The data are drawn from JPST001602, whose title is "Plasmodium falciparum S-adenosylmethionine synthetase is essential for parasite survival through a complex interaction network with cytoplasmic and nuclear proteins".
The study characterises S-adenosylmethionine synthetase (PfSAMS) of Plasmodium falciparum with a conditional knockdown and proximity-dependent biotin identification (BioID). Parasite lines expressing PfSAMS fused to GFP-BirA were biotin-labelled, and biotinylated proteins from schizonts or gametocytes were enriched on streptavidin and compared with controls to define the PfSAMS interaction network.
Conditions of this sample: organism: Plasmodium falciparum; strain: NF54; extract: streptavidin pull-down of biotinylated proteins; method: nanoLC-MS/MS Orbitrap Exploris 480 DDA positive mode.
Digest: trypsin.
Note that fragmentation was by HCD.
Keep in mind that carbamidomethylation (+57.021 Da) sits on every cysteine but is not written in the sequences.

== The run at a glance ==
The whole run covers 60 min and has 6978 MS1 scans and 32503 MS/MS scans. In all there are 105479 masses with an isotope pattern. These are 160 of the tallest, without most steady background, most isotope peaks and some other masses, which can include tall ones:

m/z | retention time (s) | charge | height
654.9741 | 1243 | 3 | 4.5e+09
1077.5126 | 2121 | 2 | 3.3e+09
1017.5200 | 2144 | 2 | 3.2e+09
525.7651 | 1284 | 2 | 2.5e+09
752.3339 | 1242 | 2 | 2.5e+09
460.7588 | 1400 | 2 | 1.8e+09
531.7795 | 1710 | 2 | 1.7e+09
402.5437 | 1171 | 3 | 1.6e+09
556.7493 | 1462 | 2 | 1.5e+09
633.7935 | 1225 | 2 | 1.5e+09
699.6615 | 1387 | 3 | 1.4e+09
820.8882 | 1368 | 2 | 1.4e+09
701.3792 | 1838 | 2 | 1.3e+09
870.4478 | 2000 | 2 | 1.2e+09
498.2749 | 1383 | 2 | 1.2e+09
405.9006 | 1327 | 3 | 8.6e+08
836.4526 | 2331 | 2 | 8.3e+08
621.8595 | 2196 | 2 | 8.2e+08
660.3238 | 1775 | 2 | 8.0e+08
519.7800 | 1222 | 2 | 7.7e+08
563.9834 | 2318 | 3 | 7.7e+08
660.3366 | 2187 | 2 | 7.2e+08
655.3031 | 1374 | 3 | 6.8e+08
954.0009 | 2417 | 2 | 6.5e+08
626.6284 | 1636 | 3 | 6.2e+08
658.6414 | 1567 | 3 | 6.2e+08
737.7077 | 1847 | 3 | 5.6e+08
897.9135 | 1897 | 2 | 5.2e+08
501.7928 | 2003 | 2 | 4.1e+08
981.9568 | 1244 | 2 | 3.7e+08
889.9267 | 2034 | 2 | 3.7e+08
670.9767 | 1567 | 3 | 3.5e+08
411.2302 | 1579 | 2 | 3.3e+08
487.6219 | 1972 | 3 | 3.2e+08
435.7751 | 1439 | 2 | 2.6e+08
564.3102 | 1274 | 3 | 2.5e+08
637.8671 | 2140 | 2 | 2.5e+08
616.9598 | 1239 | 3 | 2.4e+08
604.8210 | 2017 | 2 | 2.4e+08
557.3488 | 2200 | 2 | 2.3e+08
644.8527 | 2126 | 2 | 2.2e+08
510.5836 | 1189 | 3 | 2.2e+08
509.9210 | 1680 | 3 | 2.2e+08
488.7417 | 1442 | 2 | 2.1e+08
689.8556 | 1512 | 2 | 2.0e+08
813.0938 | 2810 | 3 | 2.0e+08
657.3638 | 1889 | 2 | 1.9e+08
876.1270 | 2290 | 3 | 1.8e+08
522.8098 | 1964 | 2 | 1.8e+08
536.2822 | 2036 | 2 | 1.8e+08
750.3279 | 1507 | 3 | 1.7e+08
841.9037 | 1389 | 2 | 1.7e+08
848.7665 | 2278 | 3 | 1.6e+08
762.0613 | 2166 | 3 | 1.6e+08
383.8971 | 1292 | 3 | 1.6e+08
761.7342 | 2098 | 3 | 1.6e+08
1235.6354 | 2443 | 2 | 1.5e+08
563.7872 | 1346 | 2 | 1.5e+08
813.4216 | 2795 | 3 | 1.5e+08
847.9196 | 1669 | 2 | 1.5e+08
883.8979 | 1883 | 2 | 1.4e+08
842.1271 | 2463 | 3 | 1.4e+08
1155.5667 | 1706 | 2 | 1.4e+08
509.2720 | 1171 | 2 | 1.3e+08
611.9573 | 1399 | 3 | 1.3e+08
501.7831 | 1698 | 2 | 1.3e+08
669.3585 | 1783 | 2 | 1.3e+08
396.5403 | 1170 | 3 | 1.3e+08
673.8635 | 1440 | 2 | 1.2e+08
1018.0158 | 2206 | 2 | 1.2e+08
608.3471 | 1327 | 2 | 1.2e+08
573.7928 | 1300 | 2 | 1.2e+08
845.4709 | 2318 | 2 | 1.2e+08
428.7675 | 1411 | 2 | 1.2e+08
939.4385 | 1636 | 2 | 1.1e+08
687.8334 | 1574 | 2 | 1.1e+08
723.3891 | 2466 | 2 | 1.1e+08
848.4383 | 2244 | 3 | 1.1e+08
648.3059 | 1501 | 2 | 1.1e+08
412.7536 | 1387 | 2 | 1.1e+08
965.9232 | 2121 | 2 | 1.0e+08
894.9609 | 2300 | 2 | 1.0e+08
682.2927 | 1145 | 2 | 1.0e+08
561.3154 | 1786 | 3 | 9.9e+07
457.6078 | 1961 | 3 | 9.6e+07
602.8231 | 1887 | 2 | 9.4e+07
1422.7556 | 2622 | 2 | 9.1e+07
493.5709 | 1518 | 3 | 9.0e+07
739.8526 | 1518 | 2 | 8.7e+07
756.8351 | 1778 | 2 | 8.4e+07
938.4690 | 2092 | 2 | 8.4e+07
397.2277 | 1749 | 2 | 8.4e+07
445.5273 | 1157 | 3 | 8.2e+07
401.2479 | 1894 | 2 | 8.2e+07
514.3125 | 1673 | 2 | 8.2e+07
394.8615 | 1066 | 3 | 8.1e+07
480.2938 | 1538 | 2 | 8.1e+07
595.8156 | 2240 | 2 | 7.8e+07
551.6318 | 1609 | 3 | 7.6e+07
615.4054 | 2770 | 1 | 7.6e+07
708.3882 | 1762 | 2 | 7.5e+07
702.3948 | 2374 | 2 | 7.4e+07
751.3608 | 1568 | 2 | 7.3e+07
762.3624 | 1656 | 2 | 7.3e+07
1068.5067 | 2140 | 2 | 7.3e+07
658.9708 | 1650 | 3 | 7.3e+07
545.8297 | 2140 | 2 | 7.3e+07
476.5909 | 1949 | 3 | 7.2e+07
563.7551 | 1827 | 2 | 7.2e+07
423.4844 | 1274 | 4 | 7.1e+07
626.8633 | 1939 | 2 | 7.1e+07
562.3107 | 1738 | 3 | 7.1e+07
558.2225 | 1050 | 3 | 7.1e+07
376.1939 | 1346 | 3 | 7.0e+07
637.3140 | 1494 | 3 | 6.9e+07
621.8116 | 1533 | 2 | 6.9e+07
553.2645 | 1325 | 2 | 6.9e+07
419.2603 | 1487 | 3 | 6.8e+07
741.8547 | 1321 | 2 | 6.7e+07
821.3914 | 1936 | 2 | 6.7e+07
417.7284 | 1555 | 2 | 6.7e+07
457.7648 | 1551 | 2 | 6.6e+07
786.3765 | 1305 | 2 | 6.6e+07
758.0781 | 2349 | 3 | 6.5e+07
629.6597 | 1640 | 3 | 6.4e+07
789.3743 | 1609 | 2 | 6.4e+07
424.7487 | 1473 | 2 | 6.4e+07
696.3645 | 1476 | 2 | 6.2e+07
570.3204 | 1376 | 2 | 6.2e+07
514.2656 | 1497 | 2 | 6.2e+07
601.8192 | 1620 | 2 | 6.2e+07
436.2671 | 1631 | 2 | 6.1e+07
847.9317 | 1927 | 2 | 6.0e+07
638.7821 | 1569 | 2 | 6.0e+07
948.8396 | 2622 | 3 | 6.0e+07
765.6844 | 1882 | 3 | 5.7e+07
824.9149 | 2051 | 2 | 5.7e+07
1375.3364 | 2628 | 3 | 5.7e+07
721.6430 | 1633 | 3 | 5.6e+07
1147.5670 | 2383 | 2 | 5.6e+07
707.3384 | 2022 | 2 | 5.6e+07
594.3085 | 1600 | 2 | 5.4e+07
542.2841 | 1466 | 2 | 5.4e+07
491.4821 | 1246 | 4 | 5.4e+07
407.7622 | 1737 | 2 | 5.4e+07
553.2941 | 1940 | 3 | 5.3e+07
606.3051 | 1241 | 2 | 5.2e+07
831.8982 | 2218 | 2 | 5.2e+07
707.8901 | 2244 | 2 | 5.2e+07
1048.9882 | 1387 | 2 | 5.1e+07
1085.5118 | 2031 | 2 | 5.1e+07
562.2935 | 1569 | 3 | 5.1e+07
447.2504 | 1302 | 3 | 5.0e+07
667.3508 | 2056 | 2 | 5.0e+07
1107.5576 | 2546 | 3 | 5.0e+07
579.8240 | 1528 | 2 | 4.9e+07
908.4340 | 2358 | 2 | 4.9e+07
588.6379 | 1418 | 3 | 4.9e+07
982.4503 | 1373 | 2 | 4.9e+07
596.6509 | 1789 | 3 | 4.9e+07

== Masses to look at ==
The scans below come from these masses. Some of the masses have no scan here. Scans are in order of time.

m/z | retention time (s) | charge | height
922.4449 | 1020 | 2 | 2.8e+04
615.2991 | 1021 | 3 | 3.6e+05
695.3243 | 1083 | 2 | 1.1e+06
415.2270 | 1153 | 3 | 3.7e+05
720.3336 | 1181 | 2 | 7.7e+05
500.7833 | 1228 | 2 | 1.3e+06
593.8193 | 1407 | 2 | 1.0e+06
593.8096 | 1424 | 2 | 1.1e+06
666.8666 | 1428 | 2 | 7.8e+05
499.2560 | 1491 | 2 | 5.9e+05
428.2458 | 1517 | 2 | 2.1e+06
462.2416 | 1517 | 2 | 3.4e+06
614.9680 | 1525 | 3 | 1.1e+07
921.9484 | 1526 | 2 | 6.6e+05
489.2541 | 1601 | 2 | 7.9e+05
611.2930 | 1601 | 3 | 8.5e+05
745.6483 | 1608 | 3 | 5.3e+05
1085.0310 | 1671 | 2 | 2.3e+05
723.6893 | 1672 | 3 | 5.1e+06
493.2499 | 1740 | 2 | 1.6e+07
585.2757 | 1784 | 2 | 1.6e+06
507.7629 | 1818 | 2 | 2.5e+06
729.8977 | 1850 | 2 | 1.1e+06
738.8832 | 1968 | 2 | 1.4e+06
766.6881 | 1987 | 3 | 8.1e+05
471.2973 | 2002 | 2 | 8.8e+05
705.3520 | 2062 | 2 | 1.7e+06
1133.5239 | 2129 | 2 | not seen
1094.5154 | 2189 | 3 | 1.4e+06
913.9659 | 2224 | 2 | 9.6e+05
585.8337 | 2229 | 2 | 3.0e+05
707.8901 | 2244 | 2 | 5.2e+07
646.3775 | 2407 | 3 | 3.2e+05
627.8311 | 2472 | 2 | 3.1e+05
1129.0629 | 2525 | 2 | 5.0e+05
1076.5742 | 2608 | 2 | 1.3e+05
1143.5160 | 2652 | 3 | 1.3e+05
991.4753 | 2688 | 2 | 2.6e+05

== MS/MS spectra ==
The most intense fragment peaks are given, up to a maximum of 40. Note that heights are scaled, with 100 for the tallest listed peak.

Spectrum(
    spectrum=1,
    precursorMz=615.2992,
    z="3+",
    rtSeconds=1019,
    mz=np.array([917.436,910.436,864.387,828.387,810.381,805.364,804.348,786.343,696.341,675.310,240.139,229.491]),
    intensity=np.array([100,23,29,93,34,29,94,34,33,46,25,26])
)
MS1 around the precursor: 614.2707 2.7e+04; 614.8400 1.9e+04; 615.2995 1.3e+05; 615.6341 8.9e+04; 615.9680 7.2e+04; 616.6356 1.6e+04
Rank 1: ENIKDNNVIENNANDK, probable, 90%
What each peak is:
675.310,y6
696.341,b6-H2O
786.343,y7-H2O
804.348,y7
810.381,b7-H2O
828.387,b7
910.436,b8-NH3
917.436,y8

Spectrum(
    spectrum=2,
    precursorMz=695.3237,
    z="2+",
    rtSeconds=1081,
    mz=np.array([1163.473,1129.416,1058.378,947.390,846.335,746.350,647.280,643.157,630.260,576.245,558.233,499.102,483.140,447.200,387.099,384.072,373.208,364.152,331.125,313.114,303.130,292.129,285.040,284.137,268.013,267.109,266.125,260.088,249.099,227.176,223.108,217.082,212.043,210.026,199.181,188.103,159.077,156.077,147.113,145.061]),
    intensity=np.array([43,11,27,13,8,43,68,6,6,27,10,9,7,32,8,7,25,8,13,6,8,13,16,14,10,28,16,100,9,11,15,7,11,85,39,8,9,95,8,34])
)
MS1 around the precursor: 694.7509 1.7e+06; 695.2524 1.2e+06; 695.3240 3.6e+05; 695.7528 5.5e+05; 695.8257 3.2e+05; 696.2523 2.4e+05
Rank 1: LLSETNEDDPEK, probable, 90%
What each peak is:
147.113,y1
199.181,a2
227.176,b2
373.208,y3
630.260,y11-NH3++
846.335,y7
947.390,y8
1163.473,y10

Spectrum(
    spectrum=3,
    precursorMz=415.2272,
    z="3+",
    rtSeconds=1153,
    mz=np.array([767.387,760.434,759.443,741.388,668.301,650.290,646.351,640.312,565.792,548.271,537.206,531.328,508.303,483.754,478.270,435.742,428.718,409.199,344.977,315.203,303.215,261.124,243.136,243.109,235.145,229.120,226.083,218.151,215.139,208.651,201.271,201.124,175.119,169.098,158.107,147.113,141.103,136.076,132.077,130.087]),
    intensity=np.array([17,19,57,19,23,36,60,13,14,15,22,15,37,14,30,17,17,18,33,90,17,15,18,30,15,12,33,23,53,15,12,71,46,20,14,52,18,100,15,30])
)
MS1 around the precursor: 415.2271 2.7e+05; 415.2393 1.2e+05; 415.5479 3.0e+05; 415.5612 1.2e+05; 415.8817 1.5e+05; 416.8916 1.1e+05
Rank 1: LENQIDDLKR, confident, 99%
What each peak is:
175.119,y1
208.651,y3++
215.139,a2
243.136,b2
303.215,y2
435.742,y7-NH3++
531.328,y4
565.792,y9++
646.351,y5
759.443,y6

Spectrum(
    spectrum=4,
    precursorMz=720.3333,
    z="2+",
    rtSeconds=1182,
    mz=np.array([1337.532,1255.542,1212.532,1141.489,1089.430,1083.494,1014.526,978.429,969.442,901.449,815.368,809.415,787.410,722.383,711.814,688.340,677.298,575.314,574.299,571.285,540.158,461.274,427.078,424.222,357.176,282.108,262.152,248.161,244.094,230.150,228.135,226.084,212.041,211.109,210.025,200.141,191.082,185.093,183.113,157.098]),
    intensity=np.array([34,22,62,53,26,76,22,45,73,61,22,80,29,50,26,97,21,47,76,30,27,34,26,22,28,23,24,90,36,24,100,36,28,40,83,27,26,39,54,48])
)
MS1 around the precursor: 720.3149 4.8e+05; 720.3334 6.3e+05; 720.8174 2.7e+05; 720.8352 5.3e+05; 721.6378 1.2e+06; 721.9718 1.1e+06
Rank 1: LNENCSFNNVTK, confident, 99%
What each peak is:
200.141,a2
211.109,b2-NH3
226.084,internal NE-H2O
228.135,b2
230.150,y2-H2O
244.094,internal NE
248.161,y2
357.176,b3
461.274,y4
575.314,y5
711.814,precursor-NH3++
722.383,y6
809.415,y7
969.442,y8
1083.494,y9
1212.532,y10
Likely interfering peptide: SPNYYNNYNYK [z=2] - b2 185.093, y3 424.222, y6 815.368, y7 978.429, y8 1141.489, y9 1255.542

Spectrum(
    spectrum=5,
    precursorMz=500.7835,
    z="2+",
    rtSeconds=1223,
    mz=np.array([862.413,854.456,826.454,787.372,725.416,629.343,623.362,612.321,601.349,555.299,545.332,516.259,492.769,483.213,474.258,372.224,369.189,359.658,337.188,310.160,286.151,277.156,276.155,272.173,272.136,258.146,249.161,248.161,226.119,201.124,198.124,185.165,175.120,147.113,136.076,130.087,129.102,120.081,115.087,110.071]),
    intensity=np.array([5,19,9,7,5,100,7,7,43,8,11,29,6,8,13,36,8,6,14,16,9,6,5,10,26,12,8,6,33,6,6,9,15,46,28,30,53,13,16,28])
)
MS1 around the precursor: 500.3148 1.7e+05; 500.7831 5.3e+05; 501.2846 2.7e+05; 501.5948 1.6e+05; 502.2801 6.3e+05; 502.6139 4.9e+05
Rank 1: RDPFLPQK, confident, 99%
What each peak is:
120.081,imm(F)
129.102,y1-H2O
130.087,y1-NH3
147.113,y1
198.124,internal PQ-CO
226.119,internal PQ
258.146,y2-NH3
272.136,b2
369.189,b3
372.224,y3
516.259,b4
601.349,a5
612.321,b5-NH3
629.343,b5
826.454,y7-H2O
854.456,b7

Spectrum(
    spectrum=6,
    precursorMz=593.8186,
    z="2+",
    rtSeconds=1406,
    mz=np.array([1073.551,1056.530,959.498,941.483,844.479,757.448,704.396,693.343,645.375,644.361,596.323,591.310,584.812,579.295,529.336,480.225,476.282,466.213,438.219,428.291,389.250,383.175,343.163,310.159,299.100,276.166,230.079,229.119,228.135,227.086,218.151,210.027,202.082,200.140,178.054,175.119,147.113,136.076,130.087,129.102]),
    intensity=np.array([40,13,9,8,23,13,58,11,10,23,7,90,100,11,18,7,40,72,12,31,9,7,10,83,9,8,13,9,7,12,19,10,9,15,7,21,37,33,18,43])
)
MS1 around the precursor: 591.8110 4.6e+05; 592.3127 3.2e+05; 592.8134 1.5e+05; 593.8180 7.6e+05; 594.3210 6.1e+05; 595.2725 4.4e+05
Rank 1: INN(+0.98)SLDTPIAK, possible, 55%; else IN(+0.98)NSLDTPIAK, possible, 40%
What each peak is for the first candidate:
129.102,y1-H2O
130.087,y1-NH3
147.113,y1
200.140,a2
218.151,y2
228.135,b2
343.163,b3
428.291,y4
529.336,y5
584.812,precursor-H2O++
644.361,y6
757.448,y7
844.479,y8
1056.530,y10-NH3
1073.551,y10

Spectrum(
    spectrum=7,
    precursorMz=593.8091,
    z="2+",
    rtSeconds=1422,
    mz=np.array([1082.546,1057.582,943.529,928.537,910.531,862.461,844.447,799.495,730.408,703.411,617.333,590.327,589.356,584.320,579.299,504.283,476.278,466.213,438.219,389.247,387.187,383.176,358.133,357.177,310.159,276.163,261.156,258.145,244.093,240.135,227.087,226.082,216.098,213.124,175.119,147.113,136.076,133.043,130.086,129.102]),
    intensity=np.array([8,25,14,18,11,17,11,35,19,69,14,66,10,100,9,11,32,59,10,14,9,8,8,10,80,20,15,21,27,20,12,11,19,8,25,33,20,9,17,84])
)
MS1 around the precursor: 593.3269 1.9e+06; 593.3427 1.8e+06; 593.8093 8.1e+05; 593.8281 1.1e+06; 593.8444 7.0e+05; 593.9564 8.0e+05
Rank 1: NENVLNEINK, confident, 99%
What each peak is:
129.102,y1-H2O
130.086,y1-NH3
147.113,y1
216.098,a2
226.082,b2-H2O
244.093,b2
261.156,y2
358.133,b3
617.333,y5
730.408,y6
943.529,y8
Likely interfering peptide: KEEPILSIEK [z=2] - b2 258.145, b3 387.187, y5 589.356, y7 799.495, b8 910.531, y8 928.537, y9 1057.582

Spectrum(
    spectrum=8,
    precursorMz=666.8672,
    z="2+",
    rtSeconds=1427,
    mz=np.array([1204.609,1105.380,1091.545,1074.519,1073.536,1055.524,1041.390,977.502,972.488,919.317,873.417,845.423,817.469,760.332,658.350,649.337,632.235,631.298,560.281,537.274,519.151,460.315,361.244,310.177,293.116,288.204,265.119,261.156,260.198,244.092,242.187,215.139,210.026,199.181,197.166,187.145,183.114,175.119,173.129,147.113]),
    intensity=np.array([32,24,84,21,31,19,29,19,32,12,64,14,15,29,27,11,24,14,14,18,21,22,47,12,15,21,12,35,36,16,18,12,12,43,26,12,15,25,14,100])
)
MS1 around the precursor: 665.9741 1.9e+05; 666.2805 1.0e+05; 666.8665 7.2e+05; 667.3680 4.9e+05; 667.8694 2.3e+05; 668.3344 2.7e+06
Rank 1: KINCDEIVTLK, confident, 99%
What each peak is:
147.113,y1
187.145,internal TL-CO
215.139,internal TL
242.187,b2
260.198,y2
361.244,y3
460.315,y4
519.151,internal NCDE
537.274,b9++
658.350,precursor-NH3++
760.332,b6
817.469,y7
845.423,a7
873.417,b7
972.488,b8
977.502,y8
1055.524,b9-H2O
1073.536,b9
1074.519,y9-NH3
1091.545,y9

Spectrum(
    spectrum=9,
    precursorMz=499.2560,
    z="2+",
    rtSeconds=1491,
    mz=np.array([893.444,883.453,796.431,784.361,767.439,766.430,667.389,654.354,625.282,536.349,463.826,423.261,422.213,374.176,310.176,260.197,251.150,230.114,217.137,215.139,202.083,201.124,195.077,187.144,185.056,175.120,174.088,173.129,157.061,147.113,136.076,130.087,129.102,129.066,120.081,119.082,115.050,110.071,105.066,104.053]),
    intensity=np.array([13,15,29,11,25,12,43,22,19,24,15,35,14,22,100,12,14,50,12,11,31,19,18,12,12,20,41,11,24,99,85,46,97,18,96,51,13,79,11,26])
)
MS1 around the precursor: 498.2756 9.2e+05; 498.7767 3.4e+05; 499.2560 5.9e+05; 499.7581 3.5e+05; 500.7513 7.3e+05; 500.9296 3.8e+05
Rank 1: NSEMLLYK, confident, 99%
What each peak is:
104.053,imm(M)
129.102,y1-H2O
130.087,y1-NH3
136.076,imm(Y)
147.113,y1
174.088,a2
185.056,b2-NH3
202.083,b2
310.176,y2
374.176,internal EML
423.261,y3
536.349,y4
667.389,y5
796.431,y6
883.453,y7

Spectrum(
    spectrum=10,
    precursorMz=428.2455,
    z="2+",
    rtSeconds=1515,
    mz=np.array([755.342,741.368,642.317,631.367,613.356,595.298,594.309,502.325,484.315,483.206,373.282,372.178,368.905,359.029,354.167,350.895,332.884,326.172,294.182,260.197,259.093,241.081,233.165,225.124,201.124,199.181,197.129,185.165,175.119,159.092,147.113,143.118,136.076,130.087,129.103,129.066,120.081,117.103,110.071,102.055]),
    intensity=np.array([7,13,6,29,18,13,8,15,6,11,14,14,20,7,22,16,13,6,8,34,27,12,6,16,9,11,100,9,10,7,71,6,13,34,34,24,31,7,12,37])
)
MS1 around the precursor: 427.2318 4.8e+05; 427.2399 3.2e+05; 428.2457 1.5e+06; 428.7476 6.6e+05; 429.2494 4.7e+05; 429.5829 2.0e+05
Rank 1: (-17.03)-QLELEIK, unlikely, 20%; else (-17.03)-QIEIELK, unlikely, 20%; else (-17.03)-QLELELK, unlikely, 20%
What each peak is for the first candidate:
102.055,imm(E)
129.103,y1-H2O
130.087,y1-NH3
147.113,y1
197.129,a2
225.124,b2
260.197,y2
326.172,a3
354.167,b3
372.178,internal ELE
484.315,y4-H2O
502.325,y4
613.356,y5-H2O
631.367,y5

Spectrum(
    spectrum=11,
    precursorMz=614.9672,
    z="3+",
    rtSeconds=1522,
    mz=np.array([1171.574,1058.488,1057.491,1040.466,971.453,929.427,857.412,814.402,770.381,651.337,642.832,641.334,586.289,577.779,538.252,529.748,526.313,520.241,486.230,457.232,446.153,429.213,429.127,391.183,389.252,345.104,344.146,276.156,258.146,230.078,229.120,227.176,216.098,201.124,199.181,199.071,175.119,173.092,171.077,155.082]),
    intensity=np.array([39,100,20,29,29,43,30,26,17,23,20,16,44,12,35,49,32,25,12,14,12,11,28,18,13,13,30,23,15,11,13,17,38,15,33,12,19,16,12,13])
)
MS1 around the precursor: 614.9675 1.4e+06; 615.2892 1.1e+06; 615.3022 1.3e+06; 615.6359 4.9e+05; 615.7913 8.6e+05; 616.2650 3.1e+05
Rank 1: TNDDLLLSNSEDHTIR, confident, 99%
What each peak is:
175.119,y1
199.071,b2-NH3
199.181,internal LL-CO
201.124,internal LS
216.098,b2
227.176,internal LL
229.120,internal DL
230.078,internal ND
344.146,internal DDL
345.104,internal NDD
389.252,y3
429.127,b4-NH3
429.213,y7++
446.153,b4
457.232,internal DDLL
486.230,y8++
526.313,y4
529.748,y9++
577.779,y10-NH3++
586.289,y10++
641.334,y5
642.832,y11++
770.381,y6
814.402,y14++
857.412,y7
971.453,y8
1058.488,y9
1171.574,y10

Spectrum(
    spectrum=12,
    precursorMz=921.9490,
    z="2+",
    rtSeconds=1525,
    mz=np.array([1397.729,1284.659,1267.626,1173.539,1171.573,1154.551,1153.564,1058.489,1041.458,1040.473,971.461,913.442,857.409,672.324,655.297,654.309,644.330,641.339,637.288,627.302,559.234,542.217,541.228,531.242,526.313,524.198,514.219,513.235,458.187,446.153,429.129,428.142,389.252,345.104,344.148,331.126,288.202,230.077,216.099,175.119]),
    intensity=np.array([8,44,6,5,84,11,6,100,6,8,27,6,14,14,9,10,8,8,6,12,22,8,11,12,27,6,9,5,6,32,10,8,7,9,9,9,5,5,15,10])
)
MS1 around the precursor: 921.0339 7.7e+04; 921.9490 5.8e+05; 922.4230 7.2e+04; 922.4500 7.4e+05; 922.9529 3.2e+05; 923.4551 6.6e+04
The same neutral mass as scan 11, at another charge and at about the same time. Recurring here: scan 11's y1, y3, y4, y5, y7, y8, y9 and y10.
Rank 1: TNDDLLLSNSEDHTIR, confident, 99%
What each peak is:
175.119,y1
216.099,b2
230.077,internal ND
288.202,y2
331.126,b3
344.148,internal DDL
345.104,internal NDD
389.252,y3
428.142,b4-H2O
429.129,b4-NH3
446.153,b4
458.187,internal NDDL
526.313,y4
531.242,a5
541.228,b5-H2O
542.217,b5-NH3
559.234,b5
641.339,y5
644.330,a6
654.309,b6-H2O
655.297,b6-NH3
672.324,b6
857.409,y7
913.442,precursor-NH3++
971.461,y8
1040.473,y9-H2O
1041.458,y9-NH3
1058.489,y9
1153.564,y10-H2O
1154.551,y10-NH3
1171.573,y10
1267.626,y11-NH3
1284.659,y11
1397.729,y12

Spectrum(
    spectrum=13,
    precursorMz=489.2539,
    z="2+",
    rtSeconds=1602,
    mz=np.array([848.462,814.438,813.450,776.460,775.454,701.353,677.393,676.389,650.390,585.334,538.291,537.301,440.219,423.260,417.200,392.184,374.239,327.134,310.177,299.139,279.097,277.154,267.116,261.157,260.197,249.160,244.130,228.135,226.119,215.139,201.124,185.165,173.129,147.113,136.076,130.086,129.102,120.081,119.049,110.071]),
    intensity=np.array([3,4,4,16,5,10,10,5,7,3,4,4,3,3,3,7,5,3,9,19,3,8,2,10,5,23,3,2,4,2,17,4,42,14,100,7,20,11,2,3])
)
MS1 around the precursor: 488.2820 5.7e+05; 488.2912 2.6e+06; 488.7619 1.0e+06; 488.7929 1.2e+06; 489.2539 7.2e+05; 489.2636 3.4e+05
Rank 1: YIYDLYK, probable, 85%; else YIYDIYK, unlikely, 10%
What each peak is for the first candidate:
129.102,y1-H2O
130.086,y1-NH3
136.076,imm(Y)
147.113,y1
249.160,a2
277.154,b2
279.097,internal YD
310.177,y2
392.184,internal IYD
423.260,y3
440.219,b3
538.291,y4
701.353,y5
814.438,y6

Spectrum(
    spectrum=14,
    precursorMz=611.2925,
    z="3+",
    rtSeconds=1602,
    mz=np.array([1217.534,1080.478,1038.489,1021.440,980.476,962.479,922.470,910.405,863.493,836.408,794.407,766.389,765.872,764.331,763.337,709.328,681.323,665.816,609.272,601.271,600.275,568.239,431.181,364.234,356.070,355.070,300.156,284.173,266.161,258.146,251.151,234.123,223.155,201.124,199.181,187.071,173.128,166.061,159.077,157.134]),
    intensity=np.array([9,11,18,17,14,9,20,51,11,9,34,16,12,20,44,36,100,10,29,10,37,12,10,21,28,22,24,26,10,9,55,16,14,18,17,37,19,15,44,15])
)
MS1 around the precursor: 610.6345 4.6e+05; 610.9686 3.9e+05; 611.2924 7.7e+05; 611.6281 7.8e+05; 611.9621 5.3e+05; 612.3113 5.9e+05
Rank 1: LHLSDDIQFYSNDHK, confident, 99%
What each peak is:
173.128,internal LS-CO
201.124,internal LS
223.155,a2
251.151,b2
266.161,y2-H2O
284.173,y2
364.234,b3
431.181,internal LSDD
600.275,y5
681.323,b6
763.337,y6
794.407,b7
910.405,y7
922.470,b8
1021.440,y8-NH3

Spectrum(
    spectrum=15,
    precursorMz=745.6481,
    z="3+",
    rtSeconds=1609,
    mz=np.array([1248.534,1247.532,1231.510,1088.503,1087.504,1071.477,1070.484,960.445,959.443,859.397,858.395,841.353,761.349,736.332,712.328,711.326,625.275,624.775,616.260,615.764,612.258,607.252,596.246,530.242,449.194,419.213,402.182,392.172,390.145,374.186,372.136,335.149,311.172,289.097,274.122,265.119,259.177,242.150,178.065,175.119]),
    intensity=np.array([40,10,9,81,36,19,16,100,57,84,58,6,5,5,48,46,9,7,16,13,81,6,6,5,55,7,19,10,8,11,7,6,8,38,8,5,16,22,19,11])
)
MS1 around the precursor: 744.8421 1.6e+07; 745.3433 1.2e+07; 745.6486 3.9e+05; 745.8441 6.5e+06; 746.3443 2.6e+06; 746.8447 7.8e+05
Rank 1: EYTSQNEEYIHMFNNCR, probable, 90%
What each peak is:
175.119,y1
265.119,a2
335.149,y2
449.194,y3
841.353,y6

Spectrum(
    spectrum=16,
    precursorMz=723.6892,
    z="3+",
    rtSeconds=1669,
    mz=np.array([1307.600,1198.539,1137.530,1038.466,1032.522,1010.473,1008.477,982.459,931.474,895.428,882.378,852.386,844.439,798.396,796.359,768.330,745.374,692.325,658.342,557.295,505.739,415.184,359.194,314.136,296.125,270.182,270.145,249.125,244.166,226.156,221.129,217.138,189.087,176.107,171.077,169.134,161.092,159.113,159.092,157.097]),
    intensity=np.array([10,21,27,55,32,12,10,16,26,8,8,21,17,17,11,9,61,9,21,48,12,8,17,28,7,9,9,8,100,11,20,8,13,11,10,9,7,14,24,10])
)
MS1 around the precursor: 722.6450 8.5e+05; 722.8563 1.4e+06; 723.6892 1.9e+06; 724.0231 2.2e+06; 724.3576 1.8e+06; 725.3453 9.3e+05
Rank 1: GVLEGGHSDWVTSVSTPTDPK, confident, 99%
What each peak is:
157.097,b2
159.092,imm(W)
161.092,internal TS-CO
171.077,internal TS-H2O
189.087,internal TS
226.156,y2-H2O
244.166,y2
270.145,y5-H2O++
270.182,b3
296.125,internal PTD-H2O
314.136,internal PTD
359.194,y3
415.184,internal TPTD
557.295,y5
658.342,y6
745.374,y7
844.439,y8
852.386,b9
931.474,y9
1010.473,a10
1032.522,y10
1038.466,b10
1137.530,b11
1307.600,b13-H2O

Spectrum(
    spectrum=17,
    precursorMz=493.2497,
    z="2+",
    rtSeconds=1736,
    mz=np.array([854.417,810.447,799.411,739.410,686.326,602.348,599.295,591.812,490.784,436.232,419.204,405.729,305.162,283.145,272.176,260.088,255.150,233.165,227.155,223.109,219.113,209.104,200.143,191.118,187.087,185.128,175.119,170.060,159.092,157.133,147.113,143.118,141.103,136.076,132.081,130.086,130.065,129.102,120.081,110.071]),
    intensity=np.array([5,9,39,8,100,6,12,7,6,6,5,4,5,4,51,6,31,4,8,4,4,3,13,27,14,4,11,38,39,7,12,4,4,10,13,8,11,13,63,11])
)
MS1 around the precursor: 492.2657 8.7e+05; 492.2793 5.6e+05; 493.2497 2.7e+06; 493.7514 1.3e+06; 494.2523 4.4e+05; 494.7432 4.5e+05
Rank 1: WISYNFR, confident, 99%
What each peak is:
120.081,imm(F)
136.076,imm(Y)
159.092,imm(W)
175.119,y1
272.176,a2
305.162,y2-NH3
419.204,y3-NH3
436.232,y3
599.295,y4
686.326,y5
799.411,y6

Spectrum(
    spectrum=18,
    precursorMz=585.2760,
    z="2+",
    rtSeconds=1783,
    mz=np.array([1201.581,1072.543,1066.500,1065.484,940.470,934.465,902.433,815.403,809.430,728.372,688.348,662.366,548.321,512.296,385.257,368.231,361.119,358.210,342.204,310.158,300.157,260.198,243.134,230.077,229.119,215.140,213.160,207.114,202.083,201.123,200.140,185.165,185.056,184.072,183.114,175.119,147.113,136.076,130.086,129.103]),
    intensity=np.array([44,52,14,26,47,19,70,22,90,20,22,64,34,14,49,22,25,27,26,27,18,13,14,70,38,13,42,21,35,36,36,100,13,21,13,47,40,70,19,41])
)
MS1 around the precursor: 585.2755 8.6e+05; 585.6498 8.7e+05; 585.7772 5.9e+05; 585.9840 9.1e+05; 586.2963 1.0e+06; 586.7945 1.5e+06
Rank 1: NDMFNYPLR, confident, 99%
What each peak is:
136.076,imm(Y)
175.119,y1
202.083,a2
230.077,b2
361.119,b3
368.231,y3-NH3
385.257,y3
548.321,y4
662.366,y5
809.430,y6
940.470,y7
Likely interfering peptide: IVEVIEGLSSSESHIR [z=3] - b2 213.160, b3 342.204, y4 512.296, y6 728.372, y7 815.403, y8 902.433, y10 1072.543, y11 1201.581

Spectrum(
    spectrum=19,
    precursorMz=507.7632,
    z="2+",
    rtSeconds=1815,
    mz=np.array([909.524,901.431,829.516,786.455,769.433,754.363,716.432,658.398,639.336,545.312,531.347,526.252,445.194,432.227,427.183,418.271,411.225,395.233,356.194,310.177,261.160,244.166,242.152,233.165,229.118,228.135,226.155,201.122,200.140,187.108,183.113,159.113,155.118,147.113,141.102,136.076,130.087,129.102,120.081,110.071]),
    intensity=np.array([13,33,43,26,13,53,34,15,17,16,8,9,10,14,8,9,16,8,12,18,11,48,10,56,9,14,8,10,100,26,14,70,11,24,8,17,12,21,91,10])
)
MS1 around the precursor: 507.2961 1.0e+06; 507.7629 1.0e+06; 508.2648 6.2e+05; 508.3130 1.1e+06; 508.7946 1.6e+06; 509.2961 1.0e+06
Rank 1: LFDLDTYK, confident, 99%
What each peak is:
120.081,imm(F)
129.102,y1-H2O
130.087,y1-NH3
136.076,imm(Y)
147.113,y1
233.165,a2
261.160,b2
310.177,y2
411.225,y3
445.194,internal DLDT
526.252,y4
639.336,y5
754.363,y6
901.431,y7
Likely interfering peptide: NIQIIGMPK [z=2] - b2 228.135, y2 244.166, b3 356.194, y4 432.227, y5 545.312, y6 658.398, y7 786.455

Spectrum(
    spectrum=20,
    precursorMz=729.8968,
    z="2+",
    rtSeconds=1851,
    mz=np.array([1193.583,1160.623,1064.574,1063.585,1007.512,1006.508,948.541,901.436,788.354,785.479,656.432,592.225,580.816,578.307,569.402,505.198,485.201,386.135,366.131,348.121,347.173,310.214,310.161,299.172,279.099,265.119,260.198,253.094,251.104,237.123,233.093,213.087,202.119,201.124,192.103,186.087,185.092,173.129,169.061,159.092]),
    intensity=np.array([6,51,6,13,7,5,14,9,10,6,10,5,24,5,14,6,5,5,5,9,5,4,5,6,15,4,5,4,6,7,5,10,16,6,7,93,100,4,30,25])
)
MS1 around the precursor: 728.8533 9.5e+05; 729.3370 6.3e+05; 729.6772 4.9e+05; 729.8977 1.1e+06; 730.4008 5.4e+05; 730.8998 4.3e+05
Rank 1: GQIPDYESPVILK, confident, 99%
What each peak is:
169.061,b2-NH3
185.092,internal SP
186.087,b2
213.087,internal PD
251.104,internal DY-CO
260.198,y2
279.099,internal DY
299.172,b3
310.214,internal PVI
505.198,internal PDYE
569.402,y5
580.816,y10++
592.225,internal PDYES
656.432,y6
785.479,y7
948.541,y8
1160.623,y10

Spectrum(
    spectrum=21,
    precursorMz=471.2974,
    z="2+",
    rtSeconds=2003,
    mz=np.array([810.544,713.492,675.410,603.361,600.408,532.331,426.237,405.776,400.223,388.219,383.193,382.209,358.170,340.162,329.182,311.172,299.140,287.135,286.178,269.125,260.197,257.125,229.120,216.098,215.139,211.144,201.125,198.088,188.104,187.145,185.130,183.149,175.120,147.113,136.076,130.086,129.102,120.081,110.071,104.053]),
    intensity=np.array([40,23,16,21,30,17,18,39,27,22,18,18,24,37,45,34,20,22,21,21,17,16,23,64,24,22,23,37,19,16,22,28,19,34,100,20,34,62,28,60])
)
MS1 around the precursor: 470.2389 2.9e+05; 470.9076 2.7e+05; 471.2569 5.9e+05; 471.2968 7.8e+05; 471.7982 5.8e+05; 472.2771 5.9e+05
Rank 1: MPIIQVLK, confident, 99%
What each peak is:
104.053,imm(M)
129.102,y1-H2O
130.086,y1-NH3
147.113,y1
260.197,y2
405.776,y7++
600.408,y5
713.492,y6
810.544,y7

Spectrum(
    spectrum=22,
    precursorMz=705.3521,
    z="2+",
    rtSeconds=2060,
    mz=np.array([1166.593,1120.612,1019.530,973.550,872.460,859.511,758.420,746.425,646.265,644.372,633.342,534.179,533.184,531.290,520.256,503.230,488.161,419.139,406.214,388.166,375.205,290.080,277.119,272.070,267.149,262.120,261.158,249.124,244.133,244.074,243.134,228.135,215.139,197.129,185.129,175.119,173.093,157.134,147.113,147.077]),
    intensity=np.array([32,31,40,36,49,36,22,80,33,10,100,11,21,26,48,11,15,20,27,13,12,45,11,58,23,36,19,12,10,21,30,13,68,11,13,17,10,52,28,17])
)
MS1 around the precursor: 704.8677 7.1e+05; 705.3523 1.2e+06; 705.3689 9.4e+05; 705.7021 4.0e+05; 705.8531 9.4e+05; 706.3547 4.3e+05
Rank 1: ECFNLILNCVK, confident, 99%
What each peak is:
147.113,y1
228.135,internal NL
262.120,internal FN
272.070,b2-H2O
290.080,b2
375.205,internal FNL
388.166,internal LNC
406.214,y3
419.139,b3-H2O
503.230,y4-NH3
520.256,y4
533.184,b4-H2O
633.342,y5
646.265,b5-H2O
746.425,y6
859.511,y7
973.550,y8
1120.612,y9
Likely interfering peptide: EIFFNNINELR [z=2] - y1 175.119, b2 243.134, y4 531.290, y5 644.372, y6 758.420, y7 872.460, y8 1019.530, y9 1166.593

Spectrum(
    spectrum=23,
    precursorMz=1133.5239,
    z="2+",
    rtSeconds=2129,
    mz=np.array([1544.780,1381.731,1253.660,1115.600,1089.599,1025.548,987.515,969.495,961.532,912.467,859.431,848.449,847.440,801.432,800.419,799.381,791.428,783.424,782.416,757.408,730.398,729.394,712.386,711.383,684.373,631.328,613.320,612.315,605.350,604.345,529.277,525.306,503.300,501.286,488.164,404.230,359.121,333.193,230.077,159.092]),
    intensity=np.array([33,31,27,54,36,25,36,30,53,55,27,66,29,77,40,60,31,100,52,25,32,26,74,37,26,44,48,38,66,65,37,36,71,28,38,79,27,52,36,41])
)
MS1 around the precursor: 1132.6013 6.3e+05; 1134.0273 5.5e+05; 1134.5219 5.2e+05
Rank 1: NDEEYAYQDLILGTYTTEK, confident, 99%
What each peak is:
230.077,b2
359.121,b3
488.164,b4
799.381,y7
912.467,y8
1025.548,y9
1253.660,y11
1381.731,y12
1544.780,y13

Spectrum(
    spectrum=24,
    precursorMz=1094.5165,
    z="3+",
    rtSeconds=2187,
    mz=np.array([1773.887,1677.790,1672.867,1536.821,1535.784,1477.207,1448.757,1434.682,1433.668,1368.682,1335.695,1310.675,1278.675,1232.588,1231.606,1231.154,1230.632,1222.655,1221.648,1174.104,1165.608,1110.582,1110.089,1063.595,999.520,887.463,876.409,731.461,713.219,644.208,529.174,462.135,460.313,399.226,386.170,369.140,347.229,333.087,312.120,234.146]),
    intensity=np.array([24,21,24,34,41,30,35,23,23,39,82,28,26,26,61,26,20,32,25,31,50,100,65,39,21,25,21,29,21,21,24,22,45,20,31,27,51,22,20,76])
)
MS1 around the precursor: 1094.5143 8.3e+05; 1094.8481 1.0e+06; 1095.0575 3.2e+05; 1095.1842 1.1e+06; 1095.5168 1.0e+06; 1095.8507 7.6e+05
Rank 1: EAEGCDCLQGFQITHSLGGGTGSGMGTLLISK, confident, 99%
What each peak is:
234.146,y2
312.120,b3-H2O
333.087,internal GCD
347.229,y3
369.140,b4-H2O
460.313,y4
529.174,b5-H2O
644.208,b6-H2O
731.461,y7
887.463,y19++
999.520,y21-NH3++
1063.595,y11
1110.089,y23++
1110.582,y23++ isotope
1165.608,y24-NH3++
1174.104,y24++
1221.648,y13
1222.655,y13 isotope
1230.632,y25++
1278.675,y14
1310.675,y26++
1335.695,y15
1448.757,y16
1535.784,y17
1672.867,y18
1773.887,y19

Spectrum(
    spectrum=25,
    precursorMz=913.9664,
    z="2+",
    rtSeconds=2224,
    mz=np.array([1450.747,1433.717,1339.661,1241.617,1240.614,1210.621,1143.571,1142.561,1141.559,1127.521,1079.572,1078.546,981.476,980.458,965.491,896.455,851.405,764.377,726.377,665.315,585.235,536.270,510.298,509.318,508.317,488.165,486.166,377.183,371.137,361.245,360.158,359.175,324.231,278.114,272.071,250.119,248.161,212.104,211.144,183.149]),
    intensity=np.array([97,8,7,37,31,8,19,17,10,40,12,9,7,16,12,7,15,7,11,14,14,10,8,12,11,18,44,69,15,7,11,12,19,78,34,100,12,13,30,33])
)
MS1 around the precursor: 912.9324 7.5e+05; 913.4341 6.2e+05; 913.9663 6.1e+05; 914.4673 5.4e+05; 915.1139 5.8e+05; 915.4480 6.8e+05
Rank 1: NYVPIIFESVENSTSK, confident, 99%
What each peak is:
183.149,internal PI-CO
211.144,internal PI
250.119,a2
278.114,b2
324.231,internal PII
359.175,b3-H2O
360.158,b3-NH3
377.183,b3
536.270,y5
665.315,y6
764.377,y7
851.405,y8
980.458,y9
1127.521,y10
1240.614,y11
1241.617,y11 isotope
1433.717,y13-NH3
1450.747,y13

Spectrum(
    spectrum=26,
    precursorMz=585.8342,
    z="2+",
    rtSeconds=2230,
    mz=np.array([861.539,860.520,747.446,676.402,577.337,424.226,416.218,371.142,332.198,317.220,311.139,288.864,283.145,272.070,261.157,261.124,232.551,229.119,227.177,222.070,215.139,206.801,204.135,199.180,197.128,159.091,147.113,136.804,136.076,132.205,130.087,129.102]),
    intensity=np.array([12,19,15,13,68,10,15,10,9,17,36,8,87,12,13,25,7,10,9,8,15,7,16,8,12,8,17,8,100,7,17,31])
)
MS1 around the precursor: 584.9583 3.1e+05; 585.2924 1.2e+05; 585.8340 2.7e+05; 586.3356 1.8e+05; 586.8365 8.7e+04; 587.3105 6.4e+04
Rank 1: YFLAVPYIGK, confident, 99%
What each peak is:
129.102,y1-H2O
130.087,y1-NH3
136.076,imm(Y)
147.113,y1
197.128,internal VP
204.135,y2
261.124,internal PY
283.145,a2
311.139,b2
317.220,y3
332.198,internal FLA
424.226,b3
577.337,y5
676.402,y6
747.446,y7
860.520,y8

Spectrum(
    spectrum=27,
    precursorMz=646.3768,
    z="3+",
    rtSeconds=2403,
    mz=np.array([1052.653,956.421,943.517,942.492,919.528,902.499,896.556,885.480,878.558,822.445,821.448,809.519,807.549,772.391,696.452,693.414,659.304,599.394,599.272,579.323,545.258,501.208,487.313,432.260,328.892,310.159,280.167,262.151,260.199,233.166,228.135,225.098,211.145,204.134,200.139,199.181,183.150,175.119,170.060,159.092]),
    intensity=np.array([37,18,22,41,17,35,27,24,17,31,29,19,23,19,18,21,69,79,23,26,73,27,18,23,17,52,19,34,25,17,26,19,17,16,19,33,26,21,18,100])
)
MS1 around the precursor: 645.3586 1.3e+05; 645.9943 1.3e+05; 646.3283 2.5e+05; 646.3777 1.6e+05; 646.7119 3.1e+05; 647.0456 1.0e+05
Rank 1: KPLFIPISVGLINPEN(+0.98)GK, probable, 95%
What each peak is:
204.134,y2
545.258,y5
599.394,b5
659.304,y6
696.452,b6
772.391,y7
809.519,b7
878.558,b8-H2O
885.480,y8
896.556,b8
942.492,y9
1052.653,b10

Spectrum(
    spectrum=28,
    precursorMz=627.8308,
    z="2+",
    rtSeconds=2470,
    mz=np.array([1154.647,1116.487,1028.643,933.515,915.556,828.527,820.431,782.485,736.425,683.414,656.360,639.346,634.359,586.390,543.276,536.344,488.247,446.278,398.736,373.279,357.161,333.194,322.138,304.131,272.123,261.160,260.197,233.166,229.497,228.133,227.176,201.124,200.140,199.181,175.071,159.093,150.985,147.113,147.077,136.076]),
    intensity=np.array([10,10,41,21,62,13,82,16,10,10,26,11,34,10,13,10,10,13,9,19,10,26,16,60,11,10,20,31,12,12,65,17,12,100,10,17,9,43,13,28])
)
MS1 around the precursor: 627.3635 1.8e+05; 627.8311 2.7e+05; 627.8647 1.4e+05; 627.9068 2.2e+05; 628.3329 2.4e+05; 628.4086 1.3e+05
Rank 1: SSFLWSTLWK, confident, 99%
What each peak is:
147.077,a2
147.113,y1
159.093,imm(W)
175.071,b2
304.131,b3-H2O
322.138,b3
333.194,y2
446.278,y3
634.359,y5
820.431,y6
933.515,y7
Likely interfering peptide: VGDSIVFYLIK [z=2] - y2 260.197, b3 272.123, y3 373.279, y4 536.344, y5 683.414, y6 782.485, y10 1154.647

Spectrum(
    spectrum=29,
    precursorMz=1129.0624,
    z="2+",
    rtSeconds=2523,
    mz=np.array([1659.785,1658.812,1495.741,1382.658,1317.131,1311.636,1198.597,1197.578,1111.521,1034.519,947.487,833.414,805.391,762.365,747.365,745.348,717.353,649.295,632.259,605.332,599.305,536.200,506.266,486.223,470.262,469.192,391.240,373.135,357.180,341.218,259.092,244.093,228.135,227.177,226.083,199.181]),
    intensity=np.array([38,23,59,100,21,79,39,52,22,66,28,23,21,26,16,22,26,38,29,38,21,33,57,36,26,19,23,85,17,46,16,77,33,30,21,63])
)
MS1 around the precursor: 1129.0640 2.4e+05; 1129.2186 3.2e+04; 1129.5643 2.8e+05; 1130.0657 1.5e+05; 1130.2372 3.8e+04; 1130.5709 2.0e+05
Rank 1: IINEEYLANYSNDIVDMIK, confident, 99%
What each peak is:
199.181,a2
226.083,internal NE-H2O
227.177,b2
228.135,internal IN
244.093,internal NE
259.092,internal EE
341.218,b3
357.180,internal INE
373.135,internal NEE
391.240,y3
470.262,b4
486.223,internal INEE
506.266,y4
536.200,internal NEEY
599.305,b5
605.332,y5
745.348,b6-NH3
762.365,b6
947.487,y8
1034.519,y9
1197.578,y10
1311.636,y11
1382.658,y12
1495.741,y13
1658.812,y14

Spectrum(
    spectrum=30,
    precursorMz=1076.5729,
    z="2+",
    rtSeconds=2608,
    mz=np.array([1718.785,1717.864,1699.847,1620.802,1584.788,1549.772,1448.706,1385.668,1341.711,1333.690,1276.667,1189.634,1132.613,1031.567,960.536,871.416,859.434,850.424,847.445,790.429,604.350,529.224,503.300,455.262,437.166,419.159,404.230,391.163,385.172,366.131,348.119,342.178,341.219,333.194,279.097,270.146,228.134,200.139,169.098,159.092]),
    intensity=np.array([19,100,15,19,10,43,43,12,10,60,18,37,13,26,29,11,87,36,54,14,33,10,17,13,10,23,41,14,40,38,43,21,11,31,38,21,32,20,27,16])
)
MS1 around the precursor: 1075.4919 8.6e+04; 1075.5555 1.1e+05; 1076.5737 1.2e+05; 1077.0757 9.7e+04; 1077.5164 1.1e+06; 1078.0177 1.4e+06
Rank 1: NINLLNEEYTIINSVQFK, probable, 90%
What each peak is:
200.139,a2
228.134,b2
342.178,b3
455.262,b4
1341.711,y11
1584.788,y13
Likely interfering peptide: YDSAPATDGSGTALGWTVAWK [z=2] - b2 279.097, y2 333.194, b3 366.131, y3 404.230, b4 437.166, y4 503.300, y5 604.350, y6 790.429, y7 847.445, y8 960.536, y9 1031.567, y10 1132.613, y11 1189.634, y12 1276.667, y13 1333.690, y15 1549.772, y16 1620.802, y17 1717.864

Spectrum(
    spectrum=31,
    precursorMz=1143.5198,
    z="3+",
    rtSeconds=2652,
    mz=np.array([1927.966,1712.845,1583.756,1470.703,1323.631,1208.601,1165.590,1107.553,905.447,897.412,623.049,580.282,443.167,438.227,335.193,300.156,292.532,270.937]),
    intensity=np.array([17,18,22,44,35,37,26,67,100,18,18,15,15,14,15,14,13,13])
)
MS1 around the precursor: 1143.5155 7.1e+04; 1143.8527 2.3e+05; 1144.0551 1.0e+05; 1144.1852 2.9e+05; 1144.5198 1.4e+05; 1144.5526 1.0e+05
Rank 1: GIEFGSGFN(+0.98)GTYMFGSMHNDIFIPVENMSTK, possible, 45%; else GIEFGSGFNGTYMFGSMHN(+0.98)DIFIPVENMSTK, unlikely, 10%; else GIEFGSGFNGTYMFGSMHNDIFIPVENMSTK isolated at M+1, unlikely, 5%
What each peak is for the first candidate:
300.156,b3
335.193,y3
580.282,y5
905.447,y8
1165.590,y10

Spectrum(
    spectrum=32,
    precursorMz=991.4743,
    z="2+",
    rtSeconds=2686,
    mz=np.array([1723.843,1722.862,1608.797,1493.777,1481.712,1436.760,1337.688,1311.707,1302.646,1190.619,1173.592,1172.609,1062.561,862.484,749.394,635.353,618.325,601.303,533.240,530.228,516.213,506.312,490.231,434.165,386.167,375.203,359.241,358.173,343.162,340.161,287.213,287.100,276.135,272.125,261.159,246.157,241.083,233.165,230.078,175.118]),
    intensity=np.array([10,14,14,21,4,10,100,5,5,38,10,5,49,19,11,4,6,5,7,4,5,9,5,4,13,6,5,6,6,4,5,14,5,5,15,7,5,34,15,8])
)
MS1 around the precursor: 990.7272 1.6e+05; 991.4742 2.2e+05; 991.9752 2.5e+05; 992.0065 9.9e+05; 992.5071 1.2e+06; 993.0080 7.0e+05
Rank 1: unidentified
Some peaks fit a peptide that may have been co-isolated: FINDGVFQAELNEFLAR [z=2] - y1 175.118, y2 246.157, b2 261.159, y3 359.241, b3 375.203, b4 490.231, y4 506.312, y5 635.353, y6 749.394, y7 862.484, y9 1062.561, y10 1190.619, y11 1337.688, y12 1436.760, y13 1493.777, y14 1608.797

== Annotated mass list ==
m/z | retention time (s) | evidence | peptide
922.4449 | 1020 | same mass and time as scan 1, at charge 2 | ENIKDNNVIENNANDK
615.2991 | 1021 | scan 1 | ENIKDNNVIENNANDK
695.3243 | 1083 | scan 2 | LLSETNEDDPEK
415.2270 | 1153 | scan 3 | LENQIDDLKR
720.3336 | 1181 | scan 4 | LNENCSFNNVTK
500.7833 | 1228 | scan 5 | RDPFLPQK
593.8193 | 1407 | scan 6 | INN(+0.98)SLDTPIAK (site uncertain)
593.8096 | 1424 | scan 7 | NENVLNEINK
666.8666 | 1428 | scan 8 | KINCDEIVTLK
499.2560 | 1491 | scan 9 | NSEMLLYK
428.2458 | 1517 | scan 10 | (-17.03)-QLELEIK (only a guess)
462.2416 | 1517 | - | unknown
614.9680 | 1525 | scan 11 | TNDDLLLSNSEDHTIR
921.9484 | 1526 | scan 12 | TNDDLLLSNSEDHTIR
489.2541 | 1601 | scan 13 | YIYDLYK
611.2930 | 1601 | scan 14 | LHLSDDIQFYSNDHK
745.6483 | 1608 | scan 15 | EYTSQNEEYIHMFNNCR
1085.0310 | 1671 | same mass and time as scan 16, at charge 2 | GVLEGGHSDWVTSVSTPTDPK
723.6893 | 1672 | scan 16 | GVLEGGHSDWVTSVSTPTDPK
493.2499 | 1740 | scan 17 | WISYNFR
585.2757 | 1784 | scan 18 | NDMFNYPLR
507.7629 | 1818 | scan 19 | LFDLDTYK
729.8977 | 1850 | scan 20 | GQIPDYESPVILK
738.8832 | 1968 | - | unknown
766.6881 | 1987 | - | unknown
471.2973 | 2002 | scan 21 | MPIIQVLK
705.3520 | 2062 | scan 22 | ECFNLILNCVK
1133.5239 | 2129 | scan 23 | NDEEYAYQDLILGTYTTEK
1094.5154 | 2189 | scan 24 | EAEGCDCLQGFQITHSLGGGTGSGMGTLLISK
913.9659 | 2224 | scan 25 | NYVPIIFESVENSTSK
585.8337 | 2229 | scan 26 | YFLAVPYIGK
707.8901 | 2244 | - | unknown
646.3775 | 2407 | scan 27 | KPLFIPISVGLINPEN(+0.98)GK
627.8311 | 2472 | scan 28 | SSFLWSTLWK
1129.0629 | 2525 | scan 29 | IINEEYLANYSNDIVDMIK
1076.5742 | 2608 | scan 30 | NINLLNEEYTIINSVQFK
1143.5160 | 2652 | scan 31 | GIEFGSGFN(+0.98)GTYMFGSMHNDIFIPVENMSTK (only a guess)
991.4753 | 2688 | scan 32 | unknown